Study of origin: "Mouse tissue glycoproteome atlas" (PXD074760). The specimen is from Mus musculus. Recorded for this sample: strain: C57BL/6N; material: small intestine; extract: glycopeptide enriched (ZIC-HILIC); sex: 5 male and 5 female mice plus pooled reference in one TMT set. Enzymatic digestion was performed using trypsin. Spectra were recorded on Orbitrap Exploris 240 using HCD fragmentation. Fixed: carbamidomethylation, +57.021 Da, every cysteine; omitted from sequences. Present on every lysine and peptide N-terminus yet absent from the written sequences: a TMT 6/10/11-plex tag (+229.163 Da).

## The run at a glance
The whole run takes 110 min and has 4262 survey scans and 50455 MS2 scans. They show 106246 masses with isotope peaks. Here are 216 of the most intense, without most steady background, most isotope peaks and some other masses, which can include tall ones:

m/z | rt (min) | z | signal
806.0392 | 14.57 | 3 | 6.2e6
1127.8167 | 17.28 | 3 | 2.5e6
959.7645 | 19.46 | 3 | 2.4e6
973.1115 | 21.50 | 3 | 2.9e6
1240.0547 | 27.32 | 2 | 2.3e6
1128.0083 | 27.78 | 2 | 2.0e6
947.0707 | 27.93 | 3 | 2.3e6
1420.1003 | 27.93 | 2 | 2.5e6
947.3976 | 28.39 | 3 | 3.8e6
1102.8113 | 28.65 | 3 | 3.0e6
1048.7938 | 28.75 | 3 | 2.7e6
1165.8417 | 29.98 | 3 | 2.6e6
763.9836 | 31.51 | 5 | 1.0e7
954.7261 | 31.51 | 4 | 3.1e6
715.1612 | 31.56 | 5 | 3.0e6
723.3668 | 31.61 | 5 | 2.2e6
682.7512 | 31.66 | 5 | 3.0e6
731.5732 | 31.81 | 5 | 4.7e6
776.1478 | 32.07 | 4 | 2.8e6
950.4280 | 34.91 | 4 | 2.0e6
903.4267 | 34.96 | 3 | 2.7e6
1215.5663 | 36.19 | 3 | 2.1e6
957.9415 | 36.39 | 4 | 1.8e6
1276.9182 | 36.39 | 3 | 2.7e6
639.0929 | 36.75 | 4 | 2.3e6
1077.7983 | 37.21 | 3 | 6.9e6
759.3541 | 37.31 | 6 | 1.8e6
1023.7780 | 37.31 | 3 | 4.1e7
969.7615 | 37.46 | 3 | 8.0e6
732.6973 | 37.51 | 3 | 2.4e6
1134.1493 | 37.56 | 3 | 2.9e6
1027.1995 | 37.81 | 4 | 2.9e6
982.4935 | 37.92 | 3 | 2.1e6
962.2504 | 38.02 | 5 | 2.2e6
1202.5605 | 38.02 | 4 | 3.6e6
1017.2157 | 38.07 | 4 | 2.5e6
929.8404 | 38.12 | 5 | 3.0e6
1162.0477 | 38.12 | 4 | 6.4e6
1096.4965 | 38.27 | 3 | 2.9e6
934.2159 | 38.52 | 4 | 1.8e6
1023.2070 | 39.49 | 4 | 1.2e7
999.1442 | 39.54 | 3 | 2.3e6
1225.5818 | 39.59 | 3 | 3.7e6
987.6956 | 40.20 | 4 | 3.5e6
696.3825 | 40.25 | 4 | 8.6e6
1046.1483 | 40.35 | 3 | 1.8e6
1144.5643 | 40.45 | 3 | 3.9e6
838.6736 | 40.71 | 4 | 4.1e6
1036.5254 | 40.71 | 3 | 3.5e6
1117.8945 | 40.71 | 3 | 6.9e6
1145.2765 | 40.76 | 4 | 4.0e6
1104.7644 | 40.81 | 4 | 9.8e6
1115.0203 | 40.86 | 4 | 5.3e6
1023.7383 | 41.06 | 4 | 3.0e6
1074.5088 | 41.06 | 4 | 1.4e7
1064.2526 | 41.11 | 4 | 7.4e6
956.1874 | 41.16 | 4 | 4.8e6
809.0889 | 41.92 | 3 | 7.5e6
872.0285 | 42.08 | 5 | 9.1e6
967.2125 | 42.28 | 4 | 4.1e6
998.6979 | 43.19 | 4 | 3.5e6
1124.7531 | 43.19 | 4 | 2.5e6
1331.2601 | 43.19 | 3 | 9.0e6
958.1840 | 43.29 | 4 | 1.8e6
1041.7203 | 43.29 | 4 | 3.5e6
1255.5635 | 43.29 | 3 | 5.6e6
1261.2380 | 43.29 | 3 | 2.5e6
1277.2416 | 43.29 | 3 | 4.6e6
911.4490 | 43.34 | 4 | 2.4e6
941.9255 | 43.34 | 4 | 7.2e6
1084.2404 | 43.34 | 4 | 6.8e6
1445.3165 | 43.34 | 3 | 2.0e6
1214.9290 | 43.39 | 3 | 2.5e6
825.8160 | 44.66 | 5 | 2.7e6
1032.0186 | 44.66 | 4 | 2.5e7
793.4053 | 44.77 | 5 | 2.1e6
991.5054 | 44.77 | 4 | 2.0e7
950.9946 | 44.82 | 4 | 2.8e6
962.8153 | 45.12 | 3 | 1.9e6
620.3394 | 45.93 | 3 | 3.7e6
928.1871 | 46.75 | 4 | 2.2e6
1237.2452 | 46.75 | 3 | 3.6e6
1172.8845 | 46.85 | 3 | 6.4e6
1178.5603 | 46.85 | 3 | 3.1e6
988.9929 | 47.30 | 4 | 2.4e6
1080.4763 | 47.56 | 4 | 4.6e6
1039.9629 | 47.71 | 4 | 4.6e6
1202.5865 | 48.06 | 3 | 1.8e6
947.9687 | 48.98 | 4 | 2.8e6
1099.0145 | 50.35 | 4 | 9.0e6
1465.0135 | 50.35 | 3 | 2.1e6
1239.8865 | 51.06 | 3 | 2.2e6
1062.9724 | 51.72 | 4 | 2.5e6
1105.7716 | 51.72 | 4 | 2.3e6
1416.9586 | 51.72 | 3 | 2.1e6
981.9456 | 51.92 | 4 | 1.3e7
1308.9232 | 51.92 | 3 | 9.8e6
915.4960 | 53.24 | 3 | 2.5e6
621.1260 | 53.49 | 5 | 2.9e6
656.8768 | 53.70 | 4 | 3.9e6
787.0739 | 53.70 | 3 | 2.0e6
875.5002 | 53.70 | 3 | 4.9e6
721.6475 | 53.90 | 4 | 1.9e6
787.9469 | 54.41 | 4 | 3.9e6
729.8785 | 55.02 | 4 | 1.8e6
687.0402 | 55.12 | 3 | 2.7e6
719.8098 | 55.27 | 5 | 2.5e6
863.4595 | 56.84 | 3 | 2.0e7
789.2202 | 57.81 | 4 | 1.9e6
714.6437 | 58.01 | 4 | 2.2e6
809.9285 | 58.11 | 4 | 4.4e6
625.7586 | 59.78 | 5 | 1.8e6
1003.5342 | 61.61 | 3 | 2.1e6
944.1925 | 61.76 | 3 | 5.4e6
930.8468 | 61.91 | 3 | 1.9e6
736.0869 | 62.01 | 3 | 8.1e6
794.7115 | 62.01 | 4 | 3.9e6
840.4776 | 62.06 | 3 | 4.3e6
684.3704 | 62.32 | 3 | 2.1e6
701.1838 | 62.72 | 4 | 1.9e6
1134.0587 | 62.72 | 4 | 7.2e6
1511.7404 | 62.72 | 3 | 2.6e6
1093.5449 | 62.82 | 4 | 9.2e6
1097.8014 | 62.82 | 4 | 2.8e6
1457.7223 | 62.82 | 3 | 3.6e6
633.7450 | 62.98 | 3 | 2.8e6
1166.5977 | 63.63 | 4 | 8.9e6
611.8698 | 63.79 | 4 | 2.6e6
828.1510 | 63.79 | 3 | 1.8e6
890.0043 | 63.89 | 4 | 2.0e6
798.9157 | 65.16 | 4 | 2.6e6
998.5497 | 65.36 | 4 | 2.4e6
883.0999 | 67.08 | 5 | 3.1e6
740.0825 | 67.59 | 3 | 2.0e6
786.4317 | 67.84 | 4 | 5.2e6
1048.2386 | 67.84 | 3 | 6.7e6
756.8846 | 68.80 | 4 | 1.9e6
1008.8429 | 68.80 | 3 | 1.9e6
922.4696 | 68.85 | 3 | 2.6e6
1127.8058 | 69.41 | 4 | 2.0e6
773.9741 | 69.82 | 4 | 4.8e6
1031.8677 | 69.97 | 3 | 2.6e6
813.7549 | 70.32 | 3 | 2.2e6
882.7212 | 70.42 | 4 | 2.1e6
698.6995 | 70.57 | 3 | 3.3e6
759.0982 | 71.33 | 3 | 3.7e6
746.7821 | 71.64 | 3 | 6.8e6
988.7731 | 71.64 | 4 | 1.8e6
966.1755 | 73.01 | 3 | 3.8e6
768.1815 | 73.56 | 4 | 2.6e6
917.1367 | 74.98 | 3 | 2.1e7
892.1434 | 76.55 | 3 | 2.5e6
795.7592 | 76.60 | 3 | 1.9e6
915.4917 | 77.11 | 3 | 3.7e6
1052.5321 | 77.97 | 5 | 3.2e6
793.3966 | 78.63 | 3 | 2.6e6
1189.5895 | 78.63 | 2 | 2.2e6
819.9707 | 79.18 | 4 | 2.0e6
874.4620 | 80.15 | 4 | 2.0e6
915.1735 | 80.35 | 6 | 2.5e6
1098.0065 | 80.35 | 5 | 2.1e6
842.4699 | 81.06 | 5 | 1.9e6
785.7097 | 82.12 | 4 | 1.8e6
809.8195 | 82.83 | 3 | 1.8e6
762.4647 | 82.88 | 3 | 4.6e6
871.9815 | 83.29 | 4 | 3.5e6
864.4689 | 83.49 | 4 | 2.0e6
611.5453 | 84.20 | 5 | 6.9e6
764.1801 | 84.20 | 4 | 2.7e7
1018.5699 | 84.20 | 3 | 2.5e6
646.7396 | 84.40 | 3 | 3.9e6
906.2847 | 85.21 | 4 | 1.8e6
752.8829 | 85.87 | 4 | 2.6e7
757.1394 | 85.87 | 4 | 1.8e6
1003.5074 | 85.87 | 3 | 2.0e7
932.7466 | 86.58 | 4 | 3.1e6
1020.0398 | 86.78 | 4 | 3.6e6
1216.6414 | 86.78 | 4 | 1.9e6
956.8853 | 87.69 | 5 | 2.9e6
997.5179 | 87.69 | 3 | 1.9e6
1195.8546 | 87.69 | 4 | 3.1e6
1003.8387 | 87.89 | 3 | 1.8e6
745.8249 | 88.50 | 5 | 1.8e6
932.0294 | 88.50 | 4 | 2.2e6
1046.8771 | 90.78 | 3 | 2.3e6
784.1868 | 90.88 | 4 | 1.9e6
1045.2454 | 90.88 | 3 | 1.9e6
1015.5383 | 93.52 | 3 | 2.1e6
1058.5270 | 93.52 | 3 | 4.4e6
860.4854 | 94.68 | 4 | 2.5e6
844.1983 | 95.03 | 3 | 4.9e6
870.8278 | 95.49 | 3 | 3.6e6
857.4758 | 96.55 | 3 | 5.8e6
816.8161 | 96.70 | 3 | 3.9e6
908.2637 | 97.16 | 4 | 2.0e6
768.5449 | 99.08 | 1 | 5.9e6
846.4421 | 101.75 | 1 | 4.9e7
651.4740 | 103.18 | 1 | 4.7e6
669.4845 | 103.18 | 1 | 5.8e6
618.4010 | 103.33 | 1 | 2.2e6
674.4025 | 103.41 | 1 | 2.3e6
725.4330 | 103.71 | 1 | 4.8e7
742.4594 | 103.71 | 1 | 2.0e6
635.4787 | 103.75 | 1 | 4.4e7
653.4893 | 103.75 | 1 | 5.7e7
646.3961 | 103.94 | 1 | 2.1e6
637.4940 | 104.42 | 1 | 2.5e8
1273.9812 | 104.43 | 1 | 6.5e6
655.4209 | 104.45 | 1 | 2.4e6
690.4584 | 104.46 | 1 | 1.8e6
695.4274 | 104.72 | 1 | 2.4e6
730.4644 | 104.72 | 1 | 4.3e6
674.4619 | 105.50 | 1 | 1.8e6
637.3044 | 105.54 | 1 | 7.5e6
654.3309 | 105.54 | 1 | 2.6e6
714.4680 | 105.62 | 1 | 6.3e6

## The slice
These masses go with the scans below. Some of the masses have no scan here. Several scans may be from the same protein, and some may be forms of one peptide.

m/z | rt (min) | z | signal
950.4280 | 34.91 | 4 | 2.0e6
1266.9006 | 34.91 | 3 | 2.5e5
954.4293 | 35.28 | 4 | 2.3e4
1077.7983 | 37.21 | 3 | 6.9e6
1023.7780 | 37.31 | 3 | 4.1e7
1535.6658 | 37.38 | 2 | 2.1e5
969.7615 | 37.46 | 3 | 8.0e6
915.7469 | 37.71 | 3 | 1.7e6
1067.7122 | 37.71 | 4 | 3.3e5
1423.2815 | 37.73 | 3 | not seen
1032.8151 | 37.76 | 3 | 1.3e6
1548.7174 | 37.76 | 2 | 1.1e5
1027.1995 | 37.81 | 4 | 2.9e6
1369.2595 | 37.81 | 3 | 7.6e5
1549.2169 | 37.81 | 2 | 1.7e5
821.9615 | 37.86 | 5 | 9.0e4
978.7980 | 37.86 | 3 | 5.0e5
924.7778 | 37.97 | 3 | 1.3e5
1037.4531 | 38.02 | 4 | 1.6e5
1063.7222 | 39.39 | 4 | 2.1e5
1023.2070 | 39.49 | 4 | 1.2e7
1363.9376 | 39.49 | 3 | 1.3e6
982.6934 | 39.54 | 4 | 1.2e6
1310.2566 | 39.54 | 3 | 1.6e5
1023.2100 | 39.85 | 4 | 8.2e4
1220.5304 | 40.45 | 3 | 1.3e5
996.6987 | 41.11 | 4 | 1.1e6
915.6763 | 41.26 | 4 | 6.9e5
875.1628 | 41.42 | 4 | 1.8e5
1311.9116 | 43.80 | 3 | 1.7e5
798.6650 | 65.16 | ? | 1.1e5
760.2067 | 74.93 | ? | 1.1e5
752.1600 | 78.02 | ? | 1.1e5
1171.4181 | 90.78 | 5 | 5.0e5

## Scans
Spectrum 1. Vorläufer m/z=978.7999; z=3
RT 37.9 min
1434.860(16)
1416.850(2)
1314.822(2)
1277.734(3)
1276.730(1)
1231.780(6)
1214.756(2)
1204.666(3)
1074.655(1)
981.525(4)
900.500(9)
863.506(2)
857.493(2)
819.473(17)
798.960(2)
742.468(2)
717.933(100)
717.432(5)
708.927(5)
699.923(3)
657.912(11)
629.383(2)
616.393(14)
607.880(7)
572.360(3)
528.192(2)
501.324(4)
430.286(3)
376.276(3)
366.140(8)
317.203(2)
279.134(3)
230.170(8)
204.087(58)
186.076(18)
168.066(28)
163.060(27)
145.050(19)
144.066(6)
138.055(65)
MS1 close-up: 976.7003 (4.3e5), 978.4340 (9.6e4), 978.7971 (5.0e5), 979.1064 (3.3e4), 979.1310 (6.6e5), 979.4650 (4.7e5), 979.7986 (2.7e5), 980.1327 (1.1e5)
Labelled peaks:
oxonium HexNAc fragment	138.06
oxonium HexNAc fragment	144.07
oxonium HexNAc-2H2O	168.07
oxonium HexNAc-H2O	186.08
oxonium HexNAc	204.09
cleaved tag	230.17
b1	317.20
oxonium HexHexNAc	366.14
y1	376.28
b2	430.29
b3	501.32
oxonium Hex2HexNAc	528.19
b4	572.36
Y0^2	616.39
b5	629.38
Y1^2	717.93
b6	742.47
Y2^2	819.47
Y3^2	900.50
Y4^2	981.53
Y0	1231.78
Y1	1434.86
Call: SLAAGLNK plus an N-glycan near 1703 Da; its composition is open, probable
Source protein: Lactase/phlorizin hydrolase (Lct, F8VPT3)

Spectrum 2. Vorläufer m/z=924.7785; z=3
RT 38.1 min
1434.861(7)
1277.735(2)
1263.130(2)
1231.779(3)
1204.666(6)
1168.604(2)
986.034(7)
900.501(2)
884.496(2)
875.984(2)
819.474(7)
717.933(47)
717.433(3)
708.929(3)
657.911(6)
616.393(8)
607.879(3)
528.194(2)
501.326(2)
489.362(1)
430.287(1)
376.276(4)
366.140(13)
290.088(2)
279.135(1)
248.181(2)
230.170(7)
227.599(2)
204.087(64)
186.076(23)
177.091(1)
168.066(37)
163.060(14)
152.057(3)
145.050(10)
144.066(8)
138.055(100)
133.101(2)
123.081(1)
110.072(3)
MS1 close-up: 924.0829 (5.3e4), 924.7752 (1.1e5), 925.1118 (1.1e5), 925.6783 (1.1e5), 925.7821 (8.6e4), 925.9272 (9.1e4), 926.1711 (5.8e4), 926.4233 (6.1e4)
Labelled peaks:
oxonium HexNAc fragment	138.06
oxonium HexNAc fragment	144.07
oxonium HexNAc-2H2O	168.07
oxonium HexNAc-H2O	186.08
oxonium HexNAc	204.09
cleaved tag	230.17
oxonium HexHexNAc	366.14
y1	376.28
b2	430.29
b3	501.33
oxonium Hex2HexNAc	528.19
Y0^2	616.39
Y1^2	717.93
Y2^2	819.47
Y3^2	900.50
Y0	1231.78
Y1	1434.86
Call: SLAAGLN(HexNAc2Hex7)K, probable
Source protein: Lactase/phlorizin hydrolase (Lct, F8VPT3)

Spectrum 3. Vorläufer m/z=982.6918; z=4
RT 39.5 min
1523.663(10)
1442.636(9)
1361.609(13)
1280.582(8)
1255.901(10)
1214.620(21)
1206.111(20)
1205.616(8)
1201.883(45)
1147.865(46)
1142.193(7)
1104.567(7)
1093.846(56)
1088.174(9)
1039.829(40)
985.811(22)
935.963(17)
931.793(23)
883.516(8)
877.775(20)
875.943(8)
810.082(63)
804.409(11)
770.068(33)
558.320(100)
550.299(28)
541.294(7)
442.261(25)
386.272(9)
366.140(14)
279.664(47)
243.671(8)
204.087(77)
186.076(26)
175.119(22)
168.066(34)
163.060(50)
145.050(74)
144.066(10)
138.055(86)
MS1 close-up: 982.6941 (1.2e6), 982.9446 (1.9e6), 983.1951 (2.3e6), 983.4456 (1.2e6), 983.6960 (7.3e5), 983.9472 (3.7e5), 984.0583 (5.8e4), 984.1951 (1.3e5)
Labelled peaks:
oxonium HexNAc fragment	138.06
oxonium HexNAc fragment	144.07
oxonium HexNAc-2H2O	168.07
y1	175.12
oxonium HexNAc-H2O	186.08
oxonium HexNAc	204.09
b3^2	279.66
oxonium HexHexNAc	366.14
b1	386.27
y6^2	442.26
b3-NH3	541.29
y8^2	550.30
b3	558.32
Y1^3	810.08
Y2^3	877.78
y6	883.52
Y3^3	931.79
Y4^3	985.81
Y5^3	1039.83
y9	1214.62
Call: RGDPELN(HexNAc2Hex8)DTDRIYYLR, probable
Source protein: Lactase/phlorizin hydrolase (Lct, F8VPT3)

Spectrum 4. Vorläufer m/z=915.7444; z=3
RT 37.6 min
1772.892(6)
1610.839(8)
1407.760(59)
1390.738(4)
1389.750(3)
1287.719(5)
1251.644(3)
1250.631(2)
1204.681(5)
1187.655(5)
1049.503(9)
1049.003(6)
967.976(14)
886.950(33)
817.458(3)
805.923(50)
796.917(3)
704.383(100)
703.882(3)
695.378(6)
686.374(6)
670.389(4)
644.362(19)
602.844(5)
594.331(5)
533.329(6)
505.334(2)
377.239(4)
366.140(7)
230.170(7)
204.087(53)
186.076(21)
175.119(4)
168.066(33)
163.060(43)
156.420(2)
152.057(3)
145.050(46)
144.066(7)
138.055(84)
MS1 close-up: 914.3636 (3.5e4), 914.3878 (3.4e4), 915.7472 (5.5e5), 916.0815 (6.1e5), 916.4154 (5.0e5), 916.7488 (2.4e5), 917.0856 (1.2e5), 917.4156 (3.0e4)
Labelled peaks:
oxonium HexNAc fragment	138.06
oxonium HexNAc fragment	144.07
oxonium HexNAc-2H2O	168.07
y1	175.12
oxonium HexNAc-H2O	186.08
oxonium HexNAc	204.09
cleaved tag	230.17
oxonium HexHexNAc	366.14
b1	377.24
a3	505.33
b3	533.33
Y0^2	602.84
b4	670.39
Y1^2	704.38
Y2^2	805.92
b5	817.46
Y3^2	886.95
Y4^2	967.98
Y5^2	1049.00
Y5^2 M+1	1049.50
Y0	1204.68
Y1	1407.76
Y2	1610.84
Y3	1772.89
Call: FGVHFVN(HexNAc2Hex7)R, probable
Source protein: Lactase/phlorizin hydrolase (Lct, F8VPT3)

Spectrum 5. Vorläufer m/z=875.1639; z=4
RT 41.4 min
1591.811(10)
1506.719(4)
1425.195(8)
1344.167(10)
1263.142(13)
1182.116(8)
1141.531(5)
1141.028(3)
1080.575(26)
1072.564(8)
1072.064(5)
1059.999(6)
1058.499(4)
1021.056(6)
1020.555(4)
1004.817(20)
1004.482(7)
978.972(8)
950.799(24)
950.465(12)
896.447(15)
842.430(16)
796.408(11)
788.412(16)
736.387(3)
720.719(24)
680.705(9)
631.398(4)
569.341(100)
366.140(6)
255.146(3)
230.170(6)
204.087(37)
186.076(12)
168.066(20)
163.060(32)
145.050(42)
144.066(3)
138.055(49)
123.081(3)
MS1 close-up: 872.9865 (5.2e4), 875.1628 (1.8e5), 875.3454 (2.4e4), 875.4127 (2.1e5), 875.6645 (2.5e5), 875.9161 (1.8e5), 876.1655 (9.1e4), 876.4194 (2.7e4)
Labelled peaks: none
Call: unassigned

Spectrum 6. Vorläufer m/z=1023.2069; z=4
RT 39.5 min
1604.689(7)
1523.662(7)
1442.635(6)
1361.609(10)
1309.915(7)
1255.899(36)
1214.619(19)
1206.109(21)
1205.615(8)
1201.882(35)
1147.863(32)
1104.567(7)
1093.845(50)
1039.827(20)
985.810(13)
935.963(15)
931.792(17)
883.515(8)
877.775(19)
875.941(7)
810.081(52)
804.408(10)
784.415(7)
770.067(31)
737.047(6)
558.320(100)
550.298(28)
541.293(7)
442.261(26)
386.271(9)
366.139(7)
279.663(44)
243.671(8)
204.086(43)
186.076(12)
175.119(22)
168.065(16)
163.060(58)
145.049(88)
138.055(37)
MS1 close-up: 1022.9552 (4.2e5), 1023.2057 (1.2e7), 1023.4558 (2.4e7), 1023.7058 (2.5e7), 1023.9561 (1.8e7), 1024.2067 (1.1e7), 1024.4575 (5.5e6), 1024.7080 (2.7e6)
Labelled peaks:
oxonium HexNAc fragment	138.06
oxonium HexNAc-2H2O	168.07
y1	175.12
oxonium HexNAc-H2O	186.08
oxonium HexNAc	204.09
b3^2	279.66
oxonium HexHexNAc	366.14
b1	386.27
y6^2	442.26
b3-NH3	541.29
y8^2	550.30
b3	558.32
b5	784.42
Y1^3	810.08
Y2^3	877.78
y6	883.52
Y3^3	931.79
Y4^3	985.81
Y5^3	1039.83
y9	1214.62
Call: RGDPELN(HexNAc2Hex9)DTDRIYYLR, probable
Source protein: Lactase/phlorizin hydrolase (Lct, F8VPT3)

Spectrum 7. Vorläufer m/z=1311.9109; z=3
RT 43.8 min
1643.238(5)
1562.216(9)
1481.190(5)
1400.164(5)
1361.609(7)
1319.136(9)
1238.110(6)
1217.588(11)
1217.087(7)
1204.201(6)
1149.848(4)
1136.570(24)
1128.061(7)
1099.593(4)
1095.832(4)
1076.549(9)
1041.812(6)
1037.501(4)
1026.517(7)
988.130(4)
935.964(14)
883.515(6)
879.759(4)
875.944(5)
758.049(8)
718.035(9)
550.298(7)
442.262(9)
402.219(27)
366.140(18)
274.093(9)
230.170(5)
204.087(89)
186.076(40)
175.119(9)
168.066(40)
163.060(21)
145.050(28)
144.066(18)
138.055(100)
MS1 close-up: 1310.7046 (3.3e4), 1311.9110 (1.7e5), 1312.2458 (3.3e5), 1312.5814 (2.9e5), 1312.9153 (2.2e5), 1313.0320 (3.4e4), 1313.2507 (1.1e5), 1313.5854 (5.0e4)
Labelled peaks:
oxonium HexNAc fragment	138.06
oxonium HexNAc fragment	144.07
oxonium HexNAc-2H2O	168.07
y1	175.12
oxonium HexNAc-H2O	186.08
oxonium HexNAc	204.09
cleaved tag	230.17
oxonium HexHexNAc	366.14
b2	402.22
y6^2	442.26
y8^2	550.30
Y1^3	758.05
Y3^3	879.76
y6	883.52
y8	1099.59
Y1^2	1136.57
Y2^2	1238.11
Y3^2	1319.14
Y4^2	1400.16
Y5^2	1481.19
Call: GDPELNDTDRIYYLR, glycosylated (about 1865 Da of glycan, composition uncertain), probable
Source protein: Lactase/phlorizin hydrolase (Lct, F8VPT3)

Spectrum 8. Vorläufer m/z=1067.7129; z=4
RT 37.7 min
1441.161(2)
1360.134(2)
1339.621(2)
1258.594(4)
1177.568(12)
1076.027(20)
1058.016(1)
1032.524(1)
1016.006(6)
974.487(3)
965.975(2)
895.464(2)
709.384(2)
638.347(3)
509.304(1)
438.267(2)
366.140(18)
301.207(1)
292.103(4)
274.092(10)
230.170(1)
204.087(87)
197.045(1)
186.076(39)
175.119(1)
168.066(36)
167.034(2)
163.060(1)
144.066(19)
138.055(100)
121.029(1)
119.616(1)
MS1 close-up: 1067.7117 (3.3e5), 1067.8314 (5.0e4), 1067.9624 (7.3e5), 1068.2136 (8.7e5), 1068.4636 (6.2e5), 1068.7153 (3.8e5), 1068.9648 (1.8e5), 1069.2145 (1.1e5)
Labelled peaks:
oxonium HexNAc fragment	138.06
oxonium HexNAc fragment	144.07
oxonium HexNAc-2H2O	168.07
y1	175.12
oxonium HexNAc-H2O	186.08
oxonium HexNAc	204.09
cleaved tag	230.17
oxonium NeuAc-H2O	274.09
oxonium NeuAc	292.10
b1	301.21
oxonium HexHexNAc	366.14
b2	438.27
b3	509.30
b4	638.35
b5	709.38
b6	895.46
Y0^2	974.49
b7	1032.52
Y1^2	1076.03
Y2^2	1177.57
Y3^2	1258.59
Y4^2	1339.62
Call: AHAEAWHLYN(HexNAc6Hex5NeuAc1)STYR, probable
Source protein: Lactase/phlorizin hydrolase (Lct, F8VPT3)

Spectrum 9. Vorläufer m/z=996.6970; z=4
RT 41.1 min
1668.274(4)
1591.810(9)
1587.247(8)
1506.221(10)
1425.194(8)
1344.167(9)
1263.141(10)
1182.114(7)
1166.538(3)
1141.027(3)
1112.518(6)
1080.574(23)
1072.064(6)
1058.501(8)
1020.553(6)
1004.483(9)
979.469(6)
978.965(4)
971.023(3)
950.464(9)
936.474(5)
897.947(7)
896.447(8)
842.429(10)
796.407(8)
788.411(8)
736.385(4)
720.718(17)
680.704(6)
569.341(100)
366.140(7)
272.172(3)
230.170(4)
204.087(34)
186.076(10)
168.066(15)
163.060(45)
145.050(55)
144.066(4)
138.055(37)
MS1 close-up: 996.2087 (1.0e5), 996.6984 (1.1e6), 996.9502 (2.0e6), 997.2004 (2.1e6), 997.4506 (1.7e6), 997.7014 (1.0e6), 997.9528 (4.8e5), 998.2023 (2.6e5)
Labelled peaks: none
Call: no confident match

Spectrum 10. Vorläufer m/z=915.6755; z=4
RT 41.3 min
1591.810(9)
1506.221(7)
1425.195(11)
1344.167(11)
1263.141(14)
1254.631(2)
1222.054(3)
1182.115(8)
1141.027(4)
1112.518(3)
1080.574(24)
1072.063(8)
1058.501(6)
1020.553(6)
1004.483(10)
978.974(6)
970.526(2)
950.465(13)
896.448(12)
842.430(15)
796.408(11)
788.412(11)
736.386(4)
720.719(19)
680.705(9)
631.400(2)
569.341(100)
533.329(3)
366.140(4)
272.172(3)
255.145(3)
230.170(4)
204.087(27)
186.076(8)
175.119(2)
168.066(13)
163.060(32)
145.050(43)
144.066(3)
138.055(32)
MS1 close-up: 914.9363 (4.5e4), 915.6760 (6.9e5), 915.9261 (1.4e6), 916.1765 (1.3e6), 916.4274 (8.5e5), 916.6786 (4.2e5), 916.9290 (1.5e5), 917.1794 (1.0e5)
Labelled peaks:
oxonium HexNAc fragment	138.06
oxonium HexNAc fragment	144.07
oxonium HexNAc-2H2O	168.07
y1	175.12
oxonium HexNAc-H2O	186.08
oxonium HexNAc	204.09
cleaved tag	230.17
y2-NH3	255.15
y2	272.17
oxonium HexHexNAc	366.14
b3	533.33
y5	569.34
Y1^3	720.72
Y2^3	788.41
Y3^3	842.43
Y4^3	896.45
Y5^3	950.47
Y1^2	1080.57
Y2^2	1182.12
Y3^2	1263.14
Y4^2	1344.17
Y5^2	1425.20
Call: FGVHFVNRSDPSLPR carrying about 1703 Da of N-glycan of unsettled composition, probable
Source protein: Lactase/phlorizin hydrolase (Lct, F8VPT3)

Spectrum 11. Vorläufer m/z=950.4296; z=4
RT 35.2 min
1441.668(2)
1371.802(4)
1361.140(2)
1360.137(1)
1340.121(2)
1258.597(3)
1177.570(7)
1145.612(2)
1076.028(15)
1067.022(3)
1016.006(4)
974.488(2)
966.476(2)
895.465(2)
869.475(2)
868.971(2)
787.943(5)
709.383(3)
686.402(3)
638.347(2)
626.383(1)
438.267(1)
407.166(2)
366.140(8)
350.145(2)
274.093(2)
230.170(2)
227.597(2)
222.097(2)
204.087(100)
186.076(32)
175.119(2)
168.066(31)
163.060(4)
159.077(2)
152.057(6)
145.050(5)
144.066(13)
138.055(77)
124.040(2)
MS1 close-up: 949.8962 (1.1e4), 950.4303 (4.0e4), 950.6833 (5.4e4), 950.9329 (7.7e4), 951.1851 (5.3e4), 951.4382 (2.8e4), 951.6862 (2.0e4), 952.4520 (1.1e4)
Labelled peaks:
oxonium HexNAc fragment	138.06
oxonium HexNAc fragment	144.07
oxonium HexNAc-2H2O	168.07
y1	175.12
oxonium HexNAc-H2O	186.08
oxonium HexNAc	204.09
cleaved tag	230.17
oxonium HexHexNAc	366.14
b2	438.27
b4	638.35
b5	709.38
b6	895.47
Y0^2	974.49
Y1^2	1076.03
b8	1145.61
Y2^2	1177.57
Y3^2	1258.60
Call: AHAEAWHLYNSTYR with an N-glycan of about 1851 Da, composition not settled, probable
Source protein: Lactase/phlorizin hydrolase (Lct, F8VPT3)

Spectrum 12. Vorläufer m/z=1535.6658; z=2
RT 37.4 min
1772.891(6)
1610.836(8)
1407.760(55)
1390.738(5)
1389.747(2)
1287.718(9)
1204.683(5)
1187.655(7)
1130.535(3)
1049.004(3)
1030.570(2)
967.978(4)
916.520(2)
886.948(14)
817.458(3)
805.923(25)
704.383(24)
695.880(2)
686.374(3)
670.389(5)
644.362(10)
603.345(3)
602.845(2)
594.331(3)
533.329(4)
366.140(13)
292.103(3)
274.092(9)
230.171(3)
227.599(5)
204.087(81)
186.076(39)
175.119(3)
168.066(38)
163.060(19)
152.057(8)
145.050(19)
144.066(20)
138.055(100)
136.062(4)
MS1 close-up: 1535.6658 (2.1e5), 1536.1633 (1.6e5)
Labelled peaks:
oxonium HexNAc fragment	138.06
oxonium HexNAc fragment	144.07
oxonium HexNAc-2H2O	168.07
y1	175.12
oxonium HexNAc-H2O	186.08
oxonium HexNAc	204.09
cleaved tag	230.17
oxonium HexHexNAc	366.14
b3	533.33
Y0^2	602.85
Y0^2 M+1	603.35
b4	670.39
Y1^2	704.38
Y2^2	805.92
b5	817.46
Y3^2	886.95
b6	916.52
Y4^2	967.98
b7	1030.57
Y5^2	1049.00
Y0	1204.68
Y1	1407.76
Y2	1610.84
Y3	1772.89
Call: FGVHFVNR carrying about 1865 Da of N-glycan of unsettled composition, taking the precursor as the M+1 isotope peak, probable
Source protein: Lactase/phlorizin hydrolase (Lct, F8VPT3)

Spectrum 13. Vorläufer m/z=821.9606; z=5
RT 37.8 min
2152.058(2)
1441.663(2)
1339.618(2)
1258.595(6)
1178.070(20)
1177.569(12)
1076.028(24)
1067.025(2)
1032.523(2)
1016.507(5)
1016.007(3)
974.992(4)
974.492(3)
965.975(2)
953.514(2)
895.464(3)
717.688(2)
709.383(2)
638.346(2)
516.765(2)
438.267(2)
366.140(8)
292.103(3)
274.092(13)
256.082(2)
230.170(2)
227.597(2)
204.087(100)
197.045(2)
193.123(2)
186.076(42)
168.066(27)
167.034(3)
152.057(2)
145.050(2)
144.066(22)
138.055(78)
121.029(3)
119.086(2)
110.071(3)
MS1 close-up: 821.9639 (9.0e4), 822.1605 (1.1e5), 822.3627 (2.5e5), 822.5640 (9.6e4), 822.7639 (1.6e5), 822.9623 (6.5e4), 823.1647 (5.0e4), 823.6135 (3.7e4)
Labelled peaks:
imm H	110.07
oxonium HexNAc fragment	138.06
oxonium HexNAc fragment	144.07
oxonium HexNAc-2H2O	168.07
oxonium HexNAc-H2O	186.08
oxonium HexNAc	204.09
cleaved tag	230.17
oxonium NeuAc-H2O	274.09
oxonium NeuAc	292.10
oxonium HexHexNAc	366.14
b2	438.27
b7^2	516.77
b4	638.35
b5	709.38
Y1^3	717.69
b6	895.46
Y0^2	974.49
Y0^2 M+1	974.99
b7	1032.52
Y1^2	1076.03
Y2^2	1177.57
Y2^2 M+1	1178.07
Y3^2	1258.60
Y4^2	1339.62
Call: AHAEAWHLYN(HexNAc6Hex4NeuAc1)STYR, probable
Source protein: Lactase/phlorizin hydrolase (Lct, F8VPT3)

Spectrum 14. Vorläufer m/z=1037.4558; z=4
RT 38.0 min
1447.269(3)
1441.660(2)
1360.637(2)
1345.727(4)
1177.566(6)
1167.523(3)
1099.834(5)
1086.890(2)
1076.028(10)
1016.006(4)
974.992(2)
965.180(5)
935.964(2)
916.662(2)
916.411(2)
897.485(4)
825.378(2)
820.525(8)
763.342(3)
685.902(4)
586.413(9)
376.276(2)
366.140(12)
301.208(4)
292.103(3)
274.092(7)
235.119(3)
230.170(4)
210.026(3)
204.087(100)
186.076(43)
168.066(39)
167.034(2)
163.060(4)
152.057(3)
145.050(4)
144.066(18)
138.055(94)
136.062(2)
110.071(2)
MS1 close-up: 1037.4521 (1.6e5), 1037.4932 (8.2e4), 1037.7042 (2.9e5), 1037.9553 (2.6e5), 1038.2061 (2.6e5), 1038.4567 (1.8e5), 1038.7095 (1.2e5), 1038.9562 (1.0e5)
Labelled peaks: none
Call: no peptide assigned

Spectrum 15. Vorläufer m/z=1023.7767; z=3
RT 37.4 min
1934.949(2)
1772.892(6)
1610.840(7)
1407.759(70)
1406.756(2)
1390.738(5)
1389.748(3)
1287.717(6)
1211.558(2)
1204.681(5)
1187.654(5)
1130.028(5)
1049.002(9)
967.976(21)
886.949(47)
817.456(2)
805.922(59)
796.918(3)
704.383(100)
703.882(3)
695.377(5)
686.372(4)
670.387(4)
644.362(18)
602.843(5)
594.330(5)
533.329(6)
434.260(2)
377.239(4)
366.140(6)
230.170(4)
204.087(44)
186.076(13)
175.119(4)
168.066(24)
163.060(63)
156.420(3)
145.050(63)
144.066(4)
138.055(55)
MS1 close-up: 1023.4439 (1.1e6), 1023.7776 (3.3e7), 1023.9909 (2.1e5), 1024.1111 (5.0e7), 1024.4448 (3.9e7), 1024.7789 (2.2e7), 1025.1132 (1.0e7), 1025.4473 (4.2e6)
Labelled peaks:
oxonium HexNAc fragment	138.06
oxonium HexNAc fragment	144.07
oxonium HexNAc-2H2O	168.07
y1	175.12
oxonium HexNAc-H2O	186.08
oxonium HexNAc	204.09
cleaved tag	230.17
oxonium HexHexNAc	366.14
b1	377.24
b2	434.26
b3	533.33
Y0^2	602.84
b4	670.39
Y1^2	704.38
Y2^2	805.92
b5	817.46
Y3^2	886.95
Y4^2	967.98
Y5^2	1049.00
Y0	1204.68
Y1	1407.76
Y2	1610.84
Y3	1772.89
Y4	1934.95
Call: FGVHFVN(HexNAc2Hex9)R, probable
Source protein: Lactase/phlorizin hydrolase (Lct, F8VPT3)

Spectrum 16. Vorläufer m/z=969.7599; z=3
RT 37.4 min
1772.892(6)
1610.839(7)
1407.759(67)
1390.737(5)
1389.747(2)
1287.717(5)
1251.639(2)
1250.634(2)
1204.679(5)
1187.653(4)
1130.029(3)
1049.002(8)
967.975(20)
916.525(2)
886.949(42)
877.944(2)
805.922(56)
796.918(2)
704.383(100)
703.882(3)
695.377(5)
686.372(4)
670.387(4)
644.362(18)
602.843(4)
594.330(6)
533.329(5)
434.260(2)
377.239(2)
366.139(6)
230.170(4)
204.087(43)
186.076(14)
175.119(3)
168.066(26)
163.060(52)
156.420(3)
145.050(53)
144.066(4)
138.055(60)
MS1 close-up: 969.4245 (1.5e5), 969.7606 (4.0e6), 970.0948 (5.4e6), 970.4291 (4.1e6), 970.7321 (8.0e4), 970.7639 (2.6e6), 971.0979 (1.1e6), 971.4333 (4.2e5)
Labelled peaks:
oxonium HexNAc fragment	138.06
oxonium HexNAc fragment	144.07
oxonium HexNAc-2H2O	168.07
y1	175.12
oxonium HexNAc-H2O	186.08
oxonium HexNAc	204.09
cleaved tag	230.17
oxonium HexHexNAc	366.14
b1	377.24
b2	434.26
b3	533.33
Y0^2	602.84
b4	670.39
Y1^2	704.38
Y2^2	805.92
Y3^2	886.95
b6	916.53
Y4^2	967.98
Y5^2	1049.00
Y0	1204.68
Y1	1407.76
Y2	1610.84
Y3	1772.89
Call: FGVHFVN(HexNAc2Hex8)R, probable
Source protein: Lactase/phlorizin hydrolase (Lct, F8VPT3)

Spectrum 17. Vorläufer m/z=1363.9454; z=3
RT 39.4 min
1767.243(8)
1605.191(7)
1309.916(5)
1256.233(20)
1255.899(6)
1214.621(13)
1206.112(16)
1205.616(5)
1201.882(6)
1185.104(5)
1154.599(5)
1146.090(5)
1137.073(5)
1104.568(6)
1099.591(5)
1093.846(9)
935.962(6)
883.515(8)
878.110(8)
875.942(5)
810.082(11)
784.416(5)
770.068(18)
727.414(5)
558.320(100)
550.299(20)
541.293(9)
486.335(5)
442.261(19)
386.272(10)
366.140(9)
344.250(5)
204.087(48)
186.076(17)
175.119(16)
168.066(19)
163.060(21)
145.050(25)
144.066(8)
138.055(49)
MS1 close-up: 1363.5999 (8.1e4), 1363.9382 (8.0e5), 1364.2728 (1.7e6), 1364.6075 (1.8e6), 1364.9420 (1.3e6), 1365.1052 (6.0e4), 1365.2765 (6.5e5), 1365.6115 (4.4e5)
Labelled peaks: none
Call: unassigned

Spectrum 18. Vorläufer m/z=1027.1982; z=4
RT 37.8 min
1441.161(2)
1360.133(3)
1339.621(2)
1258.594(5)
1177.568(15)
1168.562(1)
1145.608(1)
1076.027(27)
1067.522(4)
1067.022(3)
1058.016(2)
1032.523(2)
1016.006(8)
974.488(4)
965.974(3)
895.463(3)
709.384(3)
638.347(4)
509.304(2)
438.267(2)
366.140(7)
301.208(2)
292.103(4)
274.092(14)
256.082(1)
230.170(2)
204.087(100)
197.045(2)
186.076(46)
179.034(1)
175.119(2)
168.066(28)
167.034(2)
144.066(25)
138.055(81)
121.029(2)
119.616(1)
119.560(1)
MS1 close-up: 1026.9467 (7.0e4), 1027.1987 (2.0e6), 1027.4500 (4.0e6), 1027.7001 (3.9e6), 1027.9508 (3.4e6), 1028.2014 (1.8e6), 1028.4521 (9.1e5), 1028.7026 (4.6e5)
Labelled peaks:
oxonium HexNAc fragment	138.06
oxonium HexNAc fragment	144.07
oxonium HexNAc-2H2O	168.07
y1	175.12
oxonium HexNAc-H2O	186.08
oxonium HexNAc	204.09
cleaved tag	230.17
oxonium NeuAc-H2O	274.09
oxonium NeuAc	292.10
b1	301.21
oxonium HexHexNAc	366.14
b2	438.27
b3	509.30
b4	638.35
b5	709.38
b6	895.46
Y0^2	974.49
b7	1032.52
Y1^2	1076.03
b8	1145.61
Y2^2	1177.57
Y3^2	1258.59
Y4^2	1339.62
Call: AHAEAWHLYN(HexNAc6Hex4NeuAc1)STYR, probable
Source protein: Lactase/phlorizin hydrolase (Lct, F8VPT3)

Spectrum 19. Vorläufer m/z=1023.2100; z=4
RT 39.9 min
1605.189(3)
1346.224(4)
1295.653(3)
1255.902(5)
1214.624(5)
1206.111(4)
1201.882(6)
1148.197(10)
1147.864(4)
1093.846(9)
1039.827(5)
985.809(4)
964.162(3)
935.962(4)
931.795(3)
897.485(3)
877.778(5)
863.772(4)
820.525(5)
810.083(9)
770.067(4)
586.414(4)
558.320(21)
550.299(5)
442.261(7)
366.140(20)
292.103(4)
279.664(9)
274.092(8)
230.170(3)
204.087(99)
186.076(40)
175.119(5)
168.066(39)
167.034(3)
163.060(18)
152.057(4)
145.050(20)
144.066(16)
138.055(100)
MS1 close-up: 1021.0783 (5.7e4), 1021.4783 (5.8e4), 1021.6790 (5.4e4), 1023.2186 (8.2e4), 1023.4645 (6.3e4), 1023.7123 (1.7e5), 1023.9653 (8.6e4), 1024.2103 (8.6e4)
Labelled peaks:
oxonium HexNAc fragment	138.06
oxonium HexNAc fragment	144.07
oxonium HexNAc-2H2O	168.07
y1	175.12
oxonium HexNAc-H2O	186.08
oxonium HexNAc	204.09
cleaved tag	230.17
b3^2	279.66
oxonium HexHexNAc	366.14
y6^2	442.26
y8^2	550.30
b3	558.32
Y1^3	810.08
Y2^3	877.78
Y3^3	931.80
Y4^3	985.81
Y5^3	1039.83
y9	1214.62
Call: RGDPELNDTDRIYYLR carrying about 1865 Da of N-glycan of unsettled composition, probable
Source protein: Lactase/phlorizin hydrolase (Lct, F8VPT3)

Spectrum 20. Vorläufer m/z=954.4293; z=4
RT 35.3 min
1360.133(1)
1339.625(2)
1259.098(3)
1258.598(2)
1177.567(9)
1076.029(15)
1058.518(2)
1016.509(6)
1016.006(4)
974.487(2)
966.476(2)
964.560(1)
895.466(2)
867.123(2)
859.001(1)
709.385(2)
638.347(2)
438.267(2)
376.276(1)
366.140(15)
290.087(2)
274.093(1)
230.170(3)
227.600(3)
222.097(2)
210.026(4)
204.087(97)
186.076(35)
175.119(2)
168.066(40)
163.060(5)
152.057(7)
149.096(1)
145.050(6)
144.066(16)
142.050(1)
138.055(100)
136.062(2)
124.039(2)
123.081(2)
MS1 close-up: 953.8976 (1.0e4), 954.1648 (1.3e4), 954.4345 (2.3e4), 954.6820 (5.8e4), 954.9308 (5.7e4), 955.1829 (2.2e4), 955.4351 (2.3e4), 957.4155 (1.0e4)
Labelled peaks:
oxonium HexNAc fragment	138.06
oxonium HexNAc fragment	144.07
oxonium HexNAc-2H2O	168.07
y1	175.12
oxonium HexNAc-H2O	186.08
oxonium HexNAc	204.09
cleaved tag	230.17
oxonium HexHexNAc	366.14
b2	438.27
b4	638.35
b5	709.39
b6	895.47
Y0^2	974.49
Y1^2	1076.03
Y2^2	1177.57
Y3^2	1258.60
Y3^2 M+1	1259.10
Y4^2	1339.63
Call: AHAEAWHLYNSTYR plus an N-glycan near 1867 Da; its composition is open, probable
Source protein: Lactase/phlorizin hydrolase (Lct, F8VPT3)

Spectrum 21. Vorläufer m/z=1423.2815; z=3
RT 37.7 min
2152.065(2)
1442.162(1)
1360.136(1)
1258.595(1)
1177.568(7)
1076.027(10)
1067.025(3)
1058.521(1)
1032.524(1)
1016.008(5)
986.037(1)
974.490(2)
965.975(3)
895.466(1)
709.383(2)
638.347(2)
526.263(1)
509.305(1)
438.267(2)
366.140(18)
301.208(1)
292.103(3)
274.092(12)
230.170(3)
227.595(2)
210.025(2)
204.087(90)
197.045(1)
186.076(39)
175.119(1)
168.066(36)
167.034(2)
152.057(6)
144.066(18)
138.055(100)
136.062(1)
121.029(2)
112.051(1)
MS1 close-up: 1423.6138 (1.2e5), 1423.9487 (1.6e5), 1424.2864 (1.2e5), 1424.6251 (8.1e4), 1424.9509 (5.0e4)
Labelled peaks:
oxonium HexNAc fragment	138.06
oxonium HexNAc fragment	144.07
oxonium HexNAc-2H2O	168.07
y1	175.12
oxonium HexNAc-H2O	186.08
oxonium HexNAc	204.09
cleaved tag	230.17
oxonium NeuAc-H2O	274.09
oxonium NeuAc	292.10
b1	301.21
oxonium HexHexNAc	366.14
b2	438.27
b3	509.31
y4	526.26
b4	638.35
b5	709.38
b6	895.47
Y0^2	974.49
b7	1032.52
Y1^2	1076.03
Y2^2	1177.57
Y3^2	1258.60
Call: AHAEAWHLYN(HexNAc6Hex5NeuAc1)STYR, probable
Source protein: Lactase/phlorizin hydrolase (Lct, F8VPT3)

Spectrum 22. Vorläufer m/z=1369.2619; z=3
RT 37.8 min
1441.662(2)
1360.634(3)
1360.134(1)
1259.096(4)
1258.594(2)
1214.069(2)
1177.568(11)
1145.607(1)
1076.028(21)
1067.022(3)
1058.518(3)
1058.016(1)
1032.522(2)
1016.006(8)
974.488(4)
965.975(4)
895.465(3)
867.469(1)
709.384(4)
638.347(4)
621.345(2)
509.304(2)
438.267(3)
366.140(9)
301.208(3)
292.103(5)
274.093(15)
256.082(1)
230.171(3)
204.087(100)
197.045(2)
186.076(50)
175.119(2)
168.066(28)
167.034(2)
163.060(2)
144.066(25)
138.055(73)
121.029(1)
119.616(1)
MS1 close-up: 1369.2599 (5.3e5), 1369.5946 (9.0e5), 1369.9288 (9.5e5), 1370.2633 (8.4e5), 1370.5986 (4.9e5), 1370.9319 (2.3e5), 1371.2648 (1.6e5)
Labelled peaks:
oxonium HexNAc fragment	138.06
oxonium HexNAc fragment	144.07
oxonium HexNAc-2H2O	168.07
y1	175.12
oxonium HexNAc-H2O	186.08
oxonium HexNAc	204.09
cleaved tag	230.17
oxonium NeuAc-H2O	274.09
oxonium NeuAc	292.10
b1	301.21
oxonium HexHexNAc	366.14
b2	438.27
b3	509.30
b4	638.35
b5	709.38
a6	867.47
b6	895.47
Y0^2	974.49
b7	1032.52
Y1^2	1076.03
b8	1145.61
Y2^2	1177.57
Y3^2	1258.59
Y3^2 M+1	1259.10
Call: AHAEAWHLYN(HexNAc6Hex4NeuAc1)STYR, probable
Source protein: Lactase/phlorizin hydrolase (Lct, F8VPT3)

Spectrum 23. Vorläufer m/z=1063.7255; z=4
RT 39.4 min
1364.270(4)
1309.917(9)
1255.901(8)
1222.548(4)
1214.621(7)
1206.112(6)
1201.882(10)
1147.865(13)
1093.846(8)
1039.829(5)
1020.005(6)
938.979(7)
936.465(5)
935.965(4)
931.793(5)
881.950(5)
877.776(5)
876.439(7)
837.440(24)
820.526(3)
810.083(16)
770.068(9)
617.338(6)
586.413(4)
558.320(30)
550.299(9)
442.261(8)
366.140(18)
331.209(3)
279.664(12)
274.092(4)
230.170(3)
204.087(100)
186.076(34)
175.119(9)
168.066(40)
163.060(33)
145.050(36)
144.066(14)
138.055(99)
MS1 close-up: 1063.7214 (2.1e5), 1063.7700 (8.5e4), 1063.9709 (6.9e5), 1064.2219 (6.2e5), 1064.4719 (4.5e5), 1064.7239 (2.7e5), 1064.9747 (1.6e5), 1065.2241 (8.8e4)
Labelled peaks:
oxonium HexNAc fragment	138.06
oxonium HexNAc fragment	144.07
oxonium HexNAc-2H2O	168.07
y1	175.12
oxonium HexNAc-H2O	186.08
oxonium HexNAc	204.09
cleaved tag	230.17
b3^2	279.66
oxonium HexHexNAc	366.14
y6^2	442.26
y8^2	550.30
b3	558.32
Y1^3	810.08
Y2^3	877.78
Y3^3	931.79
Y5^3	1039.83
y9	1214.62
Call: RGDPELNDTDRIYYLR carrying about 2027 Da of N-glycan of unsettled composition, probable
Source protein: Lactase/phlorizin hydrolase (Lct, F8VPT3)

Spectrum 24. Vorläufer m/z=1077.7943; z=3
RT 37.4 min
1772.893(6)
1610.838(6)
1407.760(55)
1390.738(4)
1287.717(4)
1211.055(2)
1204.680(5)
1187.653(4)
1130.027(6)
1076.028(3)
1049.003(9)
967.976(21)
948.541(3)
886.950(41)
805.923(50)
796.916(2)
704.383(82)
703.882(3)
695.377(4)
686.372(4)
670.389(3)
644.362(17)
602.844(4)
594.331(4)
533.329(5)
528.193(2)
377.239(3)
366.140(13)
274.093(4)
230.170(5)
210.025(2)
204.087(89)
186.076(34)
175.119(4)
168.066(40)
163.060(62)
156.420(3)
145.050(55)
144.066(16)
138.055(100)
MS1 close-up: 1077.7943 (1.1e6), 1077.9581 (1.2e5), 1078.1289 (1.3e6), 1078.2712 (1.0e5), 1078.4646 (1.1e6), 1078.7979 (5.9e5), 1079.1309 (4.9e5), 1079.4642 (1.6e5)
Labelled peaks:
oxonium HexNAc fragment	138.06
oxonium HexNAc fragment	144.07
oxonium HexNAc-2H2O	168.07
y1	175.12
oxonium HexNAc-H2O	186.08
oxonium HexNAc	204.09
cleaved tag	230.17
oxonium HexHexNAc	366.14
b1	377.24
oxonium Hex2HexNAc	528.19
b3	533.33
Y0^2	602.84
b4	670.39
Y1^2	704.38
Y2^2	805.92
Y3^2	886.95
Y4^2	967.98
Y5^2	1049.00
Y0	1204.68
Y1	1407.76
Y2	1610.84
Y3	1772.89
Call: FGVHFVNR plus an N-glycan near 2027 Da; its composition is open, probable
Source protein: Lactase/phlorizin hydrolase (Lct, F8VPT3)

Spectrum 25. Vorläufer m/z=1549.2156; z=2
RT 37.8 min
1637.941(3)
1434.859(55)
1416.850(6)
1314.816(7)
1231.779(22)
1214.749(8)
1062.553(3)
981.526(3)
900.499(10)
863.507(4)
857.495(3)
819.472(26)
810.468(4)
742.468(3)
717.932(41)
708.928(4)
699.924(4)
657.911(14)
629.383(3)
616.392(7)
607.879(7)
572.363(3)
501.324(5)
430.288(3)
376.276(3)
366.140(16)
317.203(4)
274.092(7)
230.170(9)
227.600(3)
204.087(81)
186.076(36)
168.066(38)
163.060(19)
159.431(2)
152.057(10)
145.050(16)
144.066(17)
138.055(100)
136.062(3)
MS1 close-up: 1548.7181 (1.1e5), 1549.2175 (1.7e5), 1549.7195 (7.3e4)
Labelled peaks:
oxonium HexNAc fragment	138.06
oxonium HexNAc fragment	144.07
oxonium HexNAc-2H2O	168.07
oxonium HexNAc-H2O	186.08
oxonium HexNAc	204.09
cleaved tag	230.17
b1	317.20
oxonium HexHexNAc	366.14
y1	376.28
b2	430.29
b3	501.32
b4	572.36
Y0^2	616.39
b5	629.38
Y1^2	717.93
b6	742.47
Y2^2	819.47
Y3^2	900.50
Y4^2	981.53
Y5^2	1062.55
Y0	1231.78
Y1	1434.86
Y2	1637.94
Call: SLAAGLNK carrying about 1865 Da of N-glycan of unsettled composition, taking the precursor as the M+1 isotope peak, probable
Source protein: Lactase/phlorizin hydrolase (Lct, F8VPT3)

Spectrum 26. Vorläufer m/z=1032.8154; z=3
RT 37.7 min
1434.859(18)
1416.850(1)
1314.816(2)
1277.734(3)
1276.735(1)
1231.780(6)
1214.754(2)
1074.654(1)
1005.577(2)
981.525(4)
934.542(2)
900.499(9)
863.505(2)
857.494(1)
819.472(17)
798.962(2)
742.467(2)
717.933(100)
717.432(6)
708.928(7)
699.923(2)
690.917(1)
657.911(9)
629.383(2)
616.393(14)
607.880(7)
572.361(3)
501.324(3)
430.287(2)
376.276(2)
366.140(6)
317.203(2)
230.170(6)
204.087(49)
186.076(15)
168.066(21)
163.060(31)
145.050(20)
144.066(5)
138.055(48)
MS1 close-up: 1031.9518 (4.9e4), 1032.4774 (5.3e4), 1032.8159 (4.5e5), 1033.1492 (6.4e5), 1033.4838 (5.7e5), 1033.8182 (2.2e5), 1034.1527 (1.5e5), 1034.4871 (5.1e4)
Labelled peaks:
oxonium HexNAc fragment	138.06
oxonium HexNAc fragment	144.07
oxonium HexNAc-2H2O	168.07
oxonium HexNAc-H2O	186.08
oxonium HexNAc	204.09
cleaved tag	230.17
b1	317.20
oxonium HexHexNAc	366.14
y1	376.28
b2	430.29
b3	501.32
b4	572.36
Y0^2	616.39
b5	629.38
Y1^2	717.93
b6	742.47
Y2^2	819.47
Y3^2	900.50
Y4^2	981.53
Y0	1231.78
Y1	1434.86
Call: SLAAGLN(HexNAc2Hex9)K, probable
Source protein: Lactase/phlorizin hydrolase (Lct, F8VPT3)

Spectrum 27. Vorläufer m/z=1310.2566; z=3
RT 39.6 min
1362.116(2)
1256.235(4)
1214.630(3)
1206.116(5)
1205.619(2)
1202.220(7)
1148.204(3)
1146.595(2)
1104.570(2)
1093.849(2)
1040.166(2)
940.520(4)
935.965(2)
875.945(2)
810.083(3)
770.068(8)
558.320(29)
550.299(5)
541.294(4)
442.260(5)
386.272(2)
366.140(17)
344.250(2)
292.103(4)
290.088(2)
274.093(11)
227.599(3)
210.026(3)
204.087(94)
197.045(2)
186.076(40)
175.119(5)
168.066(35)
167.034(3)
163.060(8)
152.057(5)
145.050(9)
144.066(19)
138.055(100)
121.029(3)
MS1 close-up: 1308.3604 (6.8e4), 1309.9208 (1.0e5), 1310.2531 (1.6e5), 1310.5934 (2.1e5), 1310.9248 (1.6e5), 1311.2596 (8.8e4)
Labelled peaks: none
Call: unassigned

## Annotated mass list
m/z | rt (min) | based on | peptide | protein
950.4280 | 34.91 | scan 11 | AHAEAWHLYNSTYR, glycosylated (about 1851 Da of glycan, composition uncertain) | Lct
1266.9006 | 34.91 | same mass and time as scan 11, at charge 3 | AHAEAWHLYNSTYR plus an N-glycan near 1851 Da; its composition is open | Lct
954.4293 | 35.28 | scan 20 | AHAEAWHLYNSTYR plus an N-glycan near 1867 Da; its composition is open | Lct
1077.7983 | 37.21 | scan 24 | FGVHFVNR with an N-glycan of about 2027 Da, composition not settled | Lct
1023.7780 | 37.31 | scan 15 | FGVHFVN(HexNAc2Hex9)R | Lct
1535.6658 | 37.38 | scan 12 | FGVHFVNR plus an N-glycan near 1865 Da; its composition is open, taking the precursor as the M+1 isotope peak | Lct
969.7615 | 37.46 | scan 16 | FGVHFVN(HexNAc2Hex8)R | Lct
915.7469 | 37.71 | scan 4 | FGVHFVN(HexNAc2Hex7)R | Lct
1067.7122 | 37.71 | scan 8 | AHAEAWHLYN(HexNAc6Hex5NeuAc1)STYR | Lct
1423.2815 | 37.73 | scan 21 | AHAEAWHLYN(HexNAc6Hex5NeuAc1)STYR | Lct
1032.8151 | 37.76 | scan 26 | SLAAGLN(HexNAc2Hex9)K | Lct
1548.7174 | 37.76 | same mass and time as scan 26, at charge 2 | SLAAGLN(HexNAc2Hex9)K | Lct
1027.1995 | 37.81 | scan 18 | AHAEAWHLYN(HexNAc6Hex4NeuAc1)STYR | Lct
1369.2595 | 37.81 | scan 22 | AHAEAWHLYN(HexNAc6Hex4NeuAc1)STYR | Lct
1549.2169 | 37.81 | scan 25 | SLAAGLNK with an N-glycan of about 1865 Da, composition not settled, taking the precursor as the M+1 isotope peak | Lct
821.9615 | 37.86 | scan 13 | AHAEAWHLYN(HexNAc6Hex4NeuAc1)STYR | Lct
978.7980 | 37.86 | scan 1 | SLAAGLNK, glycosylated (about 1703 Da of glycan, composition uncertain) | Lct
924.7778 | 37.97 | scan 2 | SLAAGLN(HexNAc2Hex7)K | Lct
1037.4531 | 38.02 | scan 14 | no label | -
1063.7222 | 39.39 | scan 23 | RGDPELNDTDRIYYLR with an N-glycan of about 2027 Da, composition not settled | Lct
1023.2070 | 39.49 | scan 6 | RGDPELN(HexNAc2Hex9)DTDRIYYLR | Lct
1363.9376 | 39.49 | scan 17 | no label | -
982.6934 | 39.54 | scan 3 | RGDPELN(HexNAc2Hex8)DTDRIYYLR | Lct
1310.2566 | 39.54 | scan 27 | no label | -
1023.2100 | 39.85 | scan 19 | RGDPELNDTDRIYYLR plus an N-glycan near 1865 Da; its composition is open | Lct
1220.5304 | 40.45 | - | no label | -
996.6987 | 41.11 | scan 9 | no label | -
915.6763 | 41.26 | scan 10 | FGVHFVNRSDPSLPR, glycosylated (about 1703 Da of glycan, composition uncertain) | Lct
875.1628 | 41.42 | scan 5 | no label | -
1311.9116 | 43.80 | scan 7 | GDPELNDTDRIYYLR carrying about 1865 Da of N-glycan of unsettled composition | Lct
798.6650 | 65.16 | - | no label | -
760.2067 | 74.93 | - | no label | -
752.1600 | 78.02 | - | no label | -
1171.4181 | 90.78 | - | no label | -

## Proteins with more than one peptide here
- Scans 1, 2, 3, 4, 6, 7, 8, 10, 11, 12, 13, 15, 16, 18, 19, 20, 21, 22, 23, 24, 25 and 26: 6 peptides of Lactase/phlorizin hydrolase (Lct, F8VPT3). These scans cover residues 1578-1591, 1654-1661, 1759-1774 and 1812-1826 of its 1931 residues.